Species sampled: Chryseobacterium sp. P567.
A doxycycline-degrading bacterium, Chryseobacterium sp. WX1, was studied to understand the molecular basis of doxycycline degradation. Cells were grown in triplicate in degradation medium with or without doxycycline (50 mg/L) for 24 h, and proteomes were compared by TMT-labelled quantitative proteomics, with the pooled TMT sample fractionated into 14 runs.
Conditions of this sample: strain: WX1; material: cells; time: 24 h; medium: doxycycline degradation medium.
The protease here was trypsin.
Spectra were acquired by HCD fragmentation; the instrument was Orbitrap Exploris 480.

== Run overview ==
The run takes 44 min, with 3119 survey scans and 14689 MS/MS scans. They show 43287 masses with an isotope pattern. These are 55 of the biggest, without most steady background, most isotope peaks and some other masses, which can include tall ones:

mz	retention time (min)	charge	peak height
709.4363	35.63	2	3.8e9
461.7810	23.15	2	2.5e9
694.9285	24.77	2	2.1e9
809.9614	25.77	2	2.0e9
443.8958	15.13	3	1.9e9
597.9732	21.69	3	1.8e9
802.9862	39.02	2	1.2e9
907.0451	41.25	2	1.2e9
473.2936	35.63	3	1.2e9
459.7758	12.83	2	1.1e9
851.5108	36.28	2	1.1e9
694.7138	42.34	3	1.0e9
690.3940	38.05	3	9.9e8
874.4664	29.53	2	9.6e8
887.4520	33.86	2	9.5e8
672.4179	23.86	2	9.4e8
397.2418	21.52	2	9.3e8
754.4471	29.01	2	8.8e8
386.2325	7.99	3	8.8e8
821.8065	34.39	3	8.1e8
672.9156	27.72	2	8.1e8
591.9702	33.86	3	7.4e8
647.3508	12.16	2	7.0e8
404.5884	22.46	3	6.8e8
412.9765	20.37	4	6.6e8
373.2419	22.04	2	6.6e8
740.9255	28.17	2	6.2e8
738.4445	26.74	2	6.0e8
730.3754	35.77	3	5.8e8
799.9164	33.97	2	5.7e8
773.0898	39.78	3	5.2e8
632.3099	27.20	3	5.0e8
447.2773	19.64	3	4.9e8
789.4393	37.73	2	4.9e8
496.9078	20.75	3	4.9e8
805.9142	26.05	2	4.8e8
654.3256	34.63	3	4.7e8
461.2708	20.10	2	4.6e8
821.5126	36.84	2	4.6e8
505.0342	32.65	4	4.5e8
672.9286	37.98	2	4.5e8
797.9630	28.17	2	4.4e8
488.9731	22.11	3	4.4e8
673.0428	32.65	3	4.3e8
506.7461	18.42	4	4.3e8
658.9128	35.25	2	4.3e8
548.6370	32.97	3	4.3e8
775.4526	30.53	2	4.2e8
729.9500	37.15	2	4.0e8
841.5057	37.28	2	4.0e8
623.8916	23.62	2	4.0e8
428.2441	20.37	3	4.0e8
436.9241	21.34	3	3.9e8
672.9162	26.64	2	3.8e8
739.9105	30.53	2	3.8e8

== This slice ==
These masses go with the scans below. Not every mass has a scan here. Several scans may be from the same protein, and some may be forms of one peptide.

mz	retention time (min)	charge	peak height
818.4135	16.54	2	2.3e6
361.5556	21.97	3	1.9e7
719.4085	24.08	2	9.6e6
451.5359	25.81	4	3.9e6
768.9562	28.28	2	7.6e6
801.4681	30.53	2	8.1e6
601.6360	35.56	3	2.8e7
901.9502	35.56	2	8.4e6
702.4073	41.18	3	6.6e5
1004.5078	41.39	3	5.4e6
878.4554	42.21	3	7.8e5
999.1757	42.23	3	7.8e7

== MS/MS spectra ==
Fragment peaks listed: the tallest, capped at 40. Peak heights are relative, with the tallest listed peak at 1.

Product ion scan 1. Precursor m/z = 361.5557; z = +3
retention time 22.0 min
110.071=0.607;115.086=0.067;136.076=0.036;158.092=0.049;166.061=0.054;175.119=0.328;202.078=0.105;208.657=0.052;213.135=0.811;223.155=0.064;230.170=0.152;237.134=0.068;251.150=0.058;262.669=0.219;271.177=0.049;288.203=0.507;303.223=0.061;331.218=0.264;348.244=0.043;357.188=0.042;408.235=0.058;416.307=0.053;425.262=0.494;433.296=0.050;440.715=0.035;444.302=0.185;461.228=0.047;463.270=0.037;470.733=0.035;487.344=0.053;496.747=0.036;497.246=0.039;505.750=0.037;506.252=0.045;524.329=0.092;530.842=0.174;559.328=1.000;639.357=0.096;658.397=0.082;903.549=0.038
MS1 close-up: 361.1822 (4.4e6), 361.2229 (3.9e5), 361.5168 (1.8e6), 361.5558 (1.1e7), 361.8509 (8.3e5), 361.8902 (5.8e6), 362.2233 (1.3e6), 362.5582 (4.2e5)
Plausible peptides:
1) [TMT6plex]-TIDVHIR (99%)
Protein: Phosphate regulon transcriptional regulatory protein PhoB (EG352_09595, A0A1Z3W3E8, Chryseobacterium indologenes)
Marked peaks:
immonium H	110.071
y1-NH3+	158.092
y1+	175.119
y3++	213.135
internal HI-CO	223.155
intact tag	230.170
internal VH	237.134
internal HI	251.150
y4++	262.669
y2-NH3+	271.177
y2+	288.203
a1+	303.223
b1+	331.218
y3-NH3+	408.235
a2+	416.307
y3+	425.262
b2+	444.302
y4+	524.329
b3+	559.328
y5+	639.357
b4+	658.397

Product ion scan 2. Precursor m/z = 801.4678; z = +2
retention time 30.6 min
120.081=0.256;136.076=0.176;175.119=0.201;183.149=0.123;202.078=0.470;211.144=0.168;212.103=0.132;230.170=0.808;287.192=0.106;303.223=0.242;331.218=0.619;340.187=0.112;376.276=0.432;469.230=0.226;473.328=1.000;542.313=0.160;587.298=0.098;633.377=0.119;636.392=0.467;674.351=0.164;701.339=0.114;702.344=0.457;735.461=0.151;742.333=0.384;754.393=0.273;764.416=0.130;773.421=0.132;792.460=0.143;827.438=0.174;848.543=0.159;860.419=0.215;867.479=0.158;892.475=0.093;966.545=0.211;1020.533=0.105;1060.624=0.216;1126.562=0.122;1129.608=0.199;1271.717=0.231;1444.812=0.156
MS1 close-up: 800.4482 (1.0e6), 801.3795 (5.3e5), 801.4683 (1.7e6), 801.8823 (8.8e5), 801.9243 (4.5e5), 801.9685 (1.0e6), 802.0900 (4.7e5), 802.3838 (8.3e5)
Plausible peptides:
1) [TMT6plex]-TPNPDLVYPK[TMT6plex] (99%)
Protein: SusE outer membrane protein domain-containing protein (EU348_09375, A0A411DLY6, Chryseobacterium indologenes)
Marked peaks:
immonium Y	136.076
internal PN	212.103
intact tag	230.170
a1+	303.223
b1+	331.218
y1+	376.276
y2+	473.328
b3+	542.313
y3+	636.392
y4+	735.461
b5+	754.393
precursor-H2O++	792.460
y5+	848.543
b6+	867.479
b7+	966.545
y7+	1060.624
b8+	1129.608
y9+	1271.717

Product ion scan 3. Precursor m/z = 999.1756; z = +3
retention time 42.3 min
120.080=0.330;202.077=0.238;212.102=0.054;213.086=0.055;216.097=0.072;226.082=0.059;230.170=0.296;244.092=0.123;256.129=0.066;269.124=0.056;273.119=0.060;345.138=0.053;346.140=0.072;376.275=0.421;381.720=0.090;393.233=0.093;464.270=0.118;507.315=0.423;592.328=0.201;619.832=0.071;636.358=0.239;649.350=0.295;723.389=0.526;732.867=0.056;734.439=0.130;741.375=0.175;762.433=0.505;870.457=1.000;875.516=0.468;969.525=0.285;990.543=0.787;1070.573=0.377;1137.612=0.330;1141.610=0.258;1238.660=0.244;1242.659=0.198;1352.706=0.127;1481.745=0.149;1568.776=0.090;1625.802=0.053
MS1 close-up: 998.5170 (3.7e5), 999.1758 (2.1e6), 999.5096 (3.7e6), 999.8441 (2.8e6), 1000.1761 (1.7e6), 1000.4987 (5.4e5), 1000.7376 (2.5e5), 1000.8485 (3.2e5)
Plausible peptides:
1) [TMT6plex]-YAQGLLDFTNESGQTATVFSEMK[TMT6plex] (99%)
Protein: ATP synthase subunit delta (atpH, A0AAJ1R441, Chryseobacterium gambrini)
Marked peaks:
immonium F	120.080
internal TN	216.097
internal NE-H2O	226.082
intact tag	230.170
internal NE	244.092
internal SGQ	273.119
internal TNE	345.138
y1+	376.275
b1+	393.233
b2+	464.270
y2+	507.315
b3+	592.328
y3+	636.358
b4+	649.350
y4+	723.389
a5+	734.439
b5+	762.433
y5+	870.457
b6+	875.516
y6+	969.525
b7+	990.543
y7+	1070.573
b8+	1137.612
y8+	1141.610
b9+	1238.660
y9+	1242.659
b10+	1352.706
b11+	1481.745
b12+	1568.776
b13+	1625.802

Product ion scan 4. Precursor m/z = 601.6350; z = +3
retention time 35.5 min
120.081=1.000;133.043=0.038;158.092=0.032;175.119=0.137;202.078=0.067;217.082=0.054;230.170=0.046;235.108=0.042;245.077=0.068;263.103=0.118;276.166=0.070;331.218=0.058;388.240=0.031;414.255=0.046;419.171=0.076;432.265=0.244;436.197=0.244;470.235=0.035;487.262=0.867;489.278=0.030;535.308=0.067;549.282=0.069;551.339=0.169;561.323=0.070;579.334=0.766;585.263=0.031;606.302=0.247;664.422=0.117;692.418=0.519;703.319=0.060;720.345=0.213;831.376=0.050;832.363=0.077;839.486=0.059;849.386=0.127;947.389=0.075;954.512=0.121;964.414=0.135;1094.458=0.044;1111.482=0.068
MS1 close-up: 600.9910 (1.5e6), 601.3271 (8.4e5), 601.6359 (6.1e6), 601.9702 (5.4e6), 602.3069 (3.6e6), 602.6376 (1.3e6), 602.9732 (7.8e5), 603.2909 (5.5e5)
Plausible peptides:
1) [TMT6plex]-TTFIFDENGIC[Carbamidomethyl]TR (99%)
Protein: thioredoxin-dependent peroxiredoxin (AOB46_14540, A0A0N0ZV47, Chryseobacterium indologenes)
Marked peaks:
immonium F	120.081
immonium C(cam)	133.043
y1-NH3+	158.092
y1+	175.119
internal DE-CO	217.082
intact tag	230.170
internal FD-CO	235.108
internal DE	245.077
internal FD	263.103
y2+	276.166
b1+	331.218
b2-H2O+	414.255
y3-NH3+	419.171
b2+	432.265
y3+	436.197
y4+	549.282
a3+	551.339
b3-H2O+	561.323
b3+	579.334
y5+	606.302
a4+	664.422
b4+	692.418
y6-NH3+	703.319
y6+	720.345
y7-H2O+	831.376
y7-NH3+	832.363
b5+	839.486
y7+	849.386
y8-NH3+	947.389
b6+	954.512
y8+	964.414
y9-NH3+	1094.458
y9+	1111.482

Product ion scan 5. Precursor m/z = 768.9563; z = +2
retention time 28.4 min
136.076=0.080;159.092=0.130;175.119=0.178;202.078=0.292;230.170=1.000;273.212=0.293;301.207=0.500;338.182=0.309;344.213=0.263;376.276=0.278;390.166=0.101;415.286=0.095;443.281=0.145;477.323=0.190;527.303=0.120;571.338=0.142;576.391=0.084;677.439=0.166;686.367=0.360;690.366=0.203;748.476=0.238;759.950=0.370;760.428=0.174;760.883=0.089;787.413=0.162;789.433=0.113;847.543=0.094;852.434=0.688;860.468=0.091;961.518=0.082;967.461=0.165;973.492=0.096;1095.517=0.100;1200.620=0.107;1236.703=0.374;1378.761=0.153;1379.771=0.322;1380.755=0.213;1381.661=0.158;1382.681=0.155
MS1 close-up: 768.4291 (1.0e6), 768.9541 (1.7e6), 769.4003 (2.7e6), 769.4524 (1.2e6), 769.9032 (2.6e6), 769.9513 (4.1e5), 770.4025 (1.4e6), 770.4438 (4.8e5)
Plausible peptides:
1) [TMT6plex]-APEYVATVTK[TMT6plex] (99%)
Protein: U32 family peptidase (EU348_12480, A0A411DNL8, Chryseobacterium indologenes)
Marked peaks:
immonium Y	136.076
intact tag	230.170
a1+	273.212
b1+	301.207
y1+	376.276
internal PEY	390.166
y2+	477.323
b3+	527.303
y3+	576.391
y4+	677.439
b4+	690.366
y5+	748.476
precursor-H2O++	759.950
b5+	789.433
y6+	847.543
b6+	860.468
b7+	961.518
y9+	1236.703

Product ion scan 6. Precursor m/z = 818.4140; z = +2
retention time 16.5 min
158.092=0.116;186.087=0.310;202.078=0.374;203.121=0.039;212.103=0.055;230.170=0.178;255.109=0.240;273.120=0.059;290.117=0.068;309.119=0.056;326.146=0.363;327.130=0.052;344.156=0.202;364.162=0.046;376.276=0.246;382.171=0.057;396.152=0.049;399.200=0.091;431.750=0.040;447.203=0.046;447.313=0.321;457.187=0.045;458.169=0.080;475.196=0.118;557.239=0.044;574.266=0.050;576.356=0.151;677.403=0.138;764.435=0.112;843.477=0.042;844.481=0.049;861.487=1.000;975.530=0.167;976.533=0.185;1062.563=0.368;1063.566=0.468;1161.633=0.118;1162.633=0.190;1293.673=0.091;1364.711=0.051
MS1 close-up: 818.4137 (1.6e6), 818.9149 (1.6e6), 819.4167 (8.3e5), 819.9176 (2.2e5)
Plausible peptides:
1) NASAMVSNPSTEAK[TMT6plex] (99%)
Protein: Methylmalonyl Co-A mutase-associated GTPase MeaB (meaB, A0A411DP42, Chryseobacterium indologenes)
Marked peaks:
a2+	158.092
b2+	186.087
internal NP	212.103
intact tag	230.170
b3-H2O+	255.109
b3+	273.120
internal SAM	290.117
b4-H2O+	326.146
b4-NH3+	327.130
b4+	344.156
y1+	376.276
a5+	447.203
y2+	447.313
b5-H2O+	457.187
b5-NH3+	458.169
b5+	475.196
b6-NH3+	557.239
b6+	574.266
y3+	576.356
y4+	677.403
y5+	764.435
y6-H2O+	843.477
y6+	861.487
y7+	975.530
y7+ iso1	976.533
y8+	1062.563
y8+ iso1	1063.566
y9+	1161.633

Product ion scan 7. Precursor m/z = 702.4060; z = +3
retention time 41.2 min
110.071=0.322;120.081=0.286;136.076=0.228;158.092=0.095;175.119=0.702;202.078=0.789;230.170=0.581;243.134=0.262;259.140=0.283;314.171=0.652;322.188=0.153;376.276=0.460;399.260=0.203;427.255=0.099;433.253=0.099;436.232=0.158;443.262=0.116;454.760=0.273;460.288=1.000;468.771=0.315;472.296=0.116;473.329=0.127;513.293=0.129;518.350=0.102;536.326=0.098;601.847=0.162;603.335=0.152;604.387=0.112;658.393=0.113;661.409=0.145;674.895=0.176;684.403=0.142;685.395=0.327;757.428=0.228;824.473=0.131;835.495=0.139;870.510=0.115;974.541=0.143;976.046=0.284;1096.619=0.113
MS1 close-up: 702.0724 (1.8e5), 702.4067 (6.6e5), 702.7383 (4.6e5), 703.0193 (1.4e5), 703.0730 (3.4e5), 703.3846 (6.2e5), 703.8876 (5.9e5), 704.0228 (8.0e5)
Plausible peptides:
1) [TMT6plex]-IEIGDLVIDK[TMT6plex]DNFR (99%)
Protein: Phosphate regulon transcriptional regulatory protein PhoB (EG352_09595, A0A1Z3W3E8, Chryseobacterium indologenes)
Marked peaks:
immonium F	120.081
y1-NH3+	158.092
y1+	175.119
intact tag	230.170
y2+	322.188
y3+	436.232
y5++	454.760
b2+	472.296
y9++	674.895
b5+	757.428
b11++	835.495
b6+	870.510

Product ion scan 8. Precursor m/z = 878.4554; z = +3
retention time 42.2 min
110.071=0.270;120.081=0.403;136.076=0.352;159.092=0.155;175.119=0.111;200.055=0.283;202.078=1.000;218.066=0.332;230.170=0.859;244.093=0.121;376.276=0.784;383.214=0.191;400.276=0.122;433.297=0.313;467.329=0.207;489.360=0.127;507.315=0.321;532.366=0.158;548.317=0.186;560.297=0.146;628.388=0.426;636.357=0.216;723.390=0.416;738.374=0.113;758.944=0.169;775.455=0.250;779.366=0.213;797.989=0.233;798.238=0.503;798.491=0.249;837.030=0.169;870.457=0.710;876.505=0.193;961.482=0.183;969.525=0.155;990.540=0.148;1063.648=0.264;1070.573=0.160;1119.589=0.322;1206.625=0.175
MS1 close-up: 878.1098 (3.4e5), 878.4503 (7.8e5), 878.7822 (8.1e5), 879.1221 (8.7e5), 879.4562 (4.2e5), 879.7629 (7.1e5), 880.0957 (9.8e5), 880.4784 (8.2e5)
Against scan 3, the neutral mass is about 362.16 Da lighter. Recurring here: scan 3's y1+, y2+, y3+, y4+, y5+, y6+ and y7+. Moved by the same mass: scan 3's b5+ to 400.276 (b2+ here), b7+ to 628.388 (b4+ here), b8+ to 775.455 (b5+ here), b9+ to 876.505 (b6+ here), b10+ to 990.540 (b7+ here).
Plausible peptides:
1) [TMT6plex]-GLLDFTNESGQTATVFSEMK[TMT6plex] (99%)
Protein: ATP synthase subunit delta (atpH, A0AAJ1R441, Chryseobacterium gambrini)
Marked peaks:
immonium F	120.081
intact tag	230.170
internal NE	244.093
y1+	376.276
b2+	400.276
y2+	507.315
b4+	628.388
y3+	636.357
y4+	723.390
b5+	775.455
y5+	870.457
b6+	876.505
y6+	969.525
b7+	990.540
y7+	1070.573
b8+	1119.589
b9+	1206.625

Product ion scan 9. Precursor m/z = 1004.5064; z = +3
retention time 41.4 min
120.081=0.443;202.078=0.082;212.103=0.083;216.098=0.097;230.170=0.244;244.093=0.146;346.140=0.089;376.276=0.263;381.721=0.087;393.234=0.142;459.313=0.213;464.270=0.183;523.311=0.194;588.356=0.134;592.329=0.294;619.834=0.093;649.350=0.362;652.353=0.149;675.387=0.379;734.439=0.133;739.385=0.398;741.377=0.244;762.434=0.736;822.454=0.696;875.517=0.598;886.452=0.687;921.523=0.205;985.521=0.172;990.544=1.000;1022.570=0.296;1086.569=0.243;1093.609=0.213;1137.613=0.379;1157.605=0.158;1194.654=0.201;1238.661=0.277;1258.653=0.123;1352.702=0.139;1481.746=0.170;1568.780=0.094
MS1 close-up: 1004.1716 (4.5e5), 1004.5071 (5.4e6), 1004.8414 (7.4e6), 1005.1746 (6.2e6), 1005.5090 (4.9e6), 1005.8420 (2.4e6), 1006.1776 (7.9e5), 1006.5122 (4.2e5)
Compared with scan 3, the neutral mass is about 15.99 Da heavier. Shared peaks include scan 3's b6+, b7+, b8+, b9+, b10+, b11+, b12+ and y1+. Moved by the same mass: that scan's y2+ to 523.311, y3+ to 652.353, y4+ to 739.385, y5+ to 886.452, y6+ to 985.521.
Plausible peptides:
1) [TMT6plex]-YAQGLLDFTNESGQTATVFSEM[Oxidation]K[TMT6plex] (99%)
Protein: ATP synthase subunit delta (atpH, A0AAJ1R441, Chryseobacterium gambrini)
Marked peaks:
immonium F	120.081
internal TN	216.098
intact tag	230.170
internal NE	244.093
y1+	376.276
b1+	393.234
y2-CH4SO+	459.313
b2+	464.270
y2+	523.311
y3-CH4SO+	588.356
b3+	592.329
b4+	649.350
y3+	652.353
y4-CH4SO+	675.387
a5+	734.439
y4+	739.385
b5+	762.434
y5-CH4SO+	822.454
b6+	875.517
y5+	886.452
y6-CH4SO+	921.523
y6+	985.521
b7+	990.544
y7-CH4SO+	1022.570
y7+	1086.569
y8-CH4SO+	1093.609
b8+	1137.613
y8+	1157.605
y9-CH4SO+	1194.654
b9+	1238.661
y9+	1258.653
b10+	1352.702
b11+	1481.746
b12+	1568.780

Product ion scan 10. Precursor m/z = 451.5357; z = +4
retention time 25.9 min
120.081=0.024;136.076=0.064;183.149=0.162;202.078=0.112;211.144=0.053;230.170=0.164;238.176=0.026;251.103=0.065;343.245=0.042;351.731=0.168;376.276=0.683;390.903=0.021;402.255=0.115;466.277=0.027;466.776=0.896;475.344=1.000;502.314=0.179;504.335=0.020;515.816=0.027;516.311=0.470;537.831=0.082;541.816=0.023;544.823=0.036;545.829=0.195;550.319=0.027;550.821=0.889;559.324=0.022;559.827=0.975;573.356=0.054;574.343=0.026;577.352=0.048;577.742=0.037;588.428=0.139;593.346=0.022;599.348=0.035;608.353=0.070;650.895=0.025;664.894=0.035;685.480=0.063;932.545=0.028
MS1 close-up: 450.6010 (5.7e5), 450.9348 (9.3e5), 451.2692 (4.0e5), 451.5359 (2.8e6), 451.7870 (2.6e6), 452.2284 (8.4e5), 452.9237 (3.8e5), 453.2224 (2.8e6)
Plausible peptides:
1) [TMT6plex]-K[TMT6plex]DTEVSPIVK[TMT6plex] (99%)
Protein: PorT family protein (EU348_13540, A0A411DPB4, Chryseobacterium indologenes)
Marked peaks:
internal PI-CO	183.149
internal PI	211.144
intact tag	230.170
y2++	238.176
y4++	343.245
b2++	351.731
y1+	376.276
b3++	402.255
b4++	466.776
y2+	475.344
b5++	516.311
b6-H2O++	550.821
b6++	559.827
y3+	588.428
b7-H2O++	599.348
b7++	608.353
b8++	664.894
y4+	685.480
b4+	932.545

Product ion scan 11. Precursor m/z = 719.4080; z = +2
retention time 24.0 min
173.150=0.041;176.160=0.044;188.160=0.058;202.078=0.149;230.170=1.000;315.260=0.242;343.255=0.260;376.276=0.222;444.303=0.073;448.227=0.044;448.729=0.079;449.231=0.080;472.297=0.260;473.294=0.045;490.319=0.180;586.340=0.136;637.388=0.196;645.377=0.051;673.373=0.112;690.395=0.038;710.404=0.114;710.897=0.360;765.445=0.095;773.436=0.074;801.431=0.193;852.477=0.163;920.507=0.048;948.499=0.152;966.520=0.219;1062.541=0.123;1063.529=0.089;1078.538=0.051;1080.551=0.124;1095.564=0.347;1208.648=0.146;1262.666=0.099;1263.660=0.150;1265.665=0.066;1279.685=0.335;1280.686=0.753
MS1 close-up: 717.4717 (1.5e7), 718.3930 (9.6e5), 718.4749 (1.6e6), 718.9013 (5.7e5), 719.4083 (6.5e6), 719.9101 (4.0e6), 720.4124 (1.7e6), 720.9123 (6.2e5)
Plausible peptides:
1) [TMT6plex]-IENSQFNK[TMT6plex] (99%)
Protein: histidine kinase (EU348_13020, A0A411DNV7, Chryseobacterium indologenes)
Marked peaks:
intact tag	230.170
a1+	315.260
b1+	343.255
y1+	376.276
a2+	444.303
b2+	472.297
y2-NH3+	473.294
y2+	490.319
b3+	586.340
y3+	637.388
a4+	645.377
b4+	673.373
precursor-H2O++	710.404
precursor-NH3++	710.897
y4+	765.445
a5+	773.436
b5+	801.431
y5+	852.477
a6+	920.507
b6+	948.499
y6+	966.520
b7+	1062.541
y7-NH3+	1078.538
y7+	1095.564

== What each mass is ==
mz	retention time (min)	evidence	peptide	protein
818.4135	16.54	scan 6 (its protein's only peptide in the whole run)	NASAMVSNPSTEAK[TMT6plex]	meaB (rests on one peptide)
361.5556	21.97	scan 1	[TMT6plex]-TIDVHIR	Phosphate regulon transcriptional regulatory protein PhoB (A0A1Z3W3E8)
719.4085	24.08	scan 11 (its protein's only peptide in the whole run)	[TMT6plex]-IENSQFNK[TMT6plex]	histidine kinase (A0A411DNV7) (rests on one peptide)
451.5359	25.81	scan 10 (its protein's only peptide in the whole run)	[TMT6plex]-K[TMT6plex]DTEVSPIVK[TMT6plex]	PorT family protein (A0A411DPB4) (rests on one peptide)
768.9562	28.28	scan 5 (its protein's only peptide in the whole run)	[TMT6plex]-APEYVATVTK[TMT6plex]	U32 family peptidase (A0A411DNL8) (rests on one peptide)
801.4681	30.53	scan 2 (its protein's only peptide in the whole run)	[TMT6plex]-TPNPDLVYPK[TMT6plex]	SusE outer membrane protein domain-containing protein (A0A411DLY6) (rests on one peptide)
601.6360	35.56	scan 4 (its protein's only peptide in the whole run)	[TMT6plex]-TTFIFDENGIC[Carbamidomethyl]TR	thioredoxin-dependent peroxiredoxin (A0A0N0ZV47) (rests on one peptide)
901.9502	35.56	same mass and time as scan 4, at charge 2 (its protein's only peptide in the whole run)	[TMT6plex]-TTFIFDENGIC[Carbamidomethyl]TR	thioredoxin-dependent peroxiredoxin (A0A0N0ZV47) (rests on one peptide)
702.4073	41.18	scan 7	[TMT6plex]-IEIGDLVIDK[TMT6plex]DNFR	Phosphate regulon transcriptional regulatory protein PhoB (A0A1Z3W3E8)
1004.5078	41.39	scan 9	[TMT6plex]-YAQGLLDFTNESGQTATVFSEM[Oxidation]K[TMT6plex]	atpH
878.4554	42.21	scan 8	[TMT6plex]-GLLDFTNESGQTATVFSEMK[TMT6plex]	atpH
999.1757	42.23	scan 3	[TMT6plex]-YAQGLLDFTNESGQTATVFSEMK[TMT6plex]	atpH

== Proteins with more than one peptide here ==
- Scans 1 and 7: 2 peptides of Phosphate regulon transcriptional regulatory protein PhoB (EG352_09595, A0A1Z3W3E8, Chryseobacterium indologenes). These scans cover residues 133-146 and 195-201 of its 224 residues.
- Scans 3, 8 and 9: 2 peptides of ATP synthase subunit delta (atpH, A0AAJ1R441, Chryseobacterium gambrini). These scans cover residues 10-32 of its 179 residues.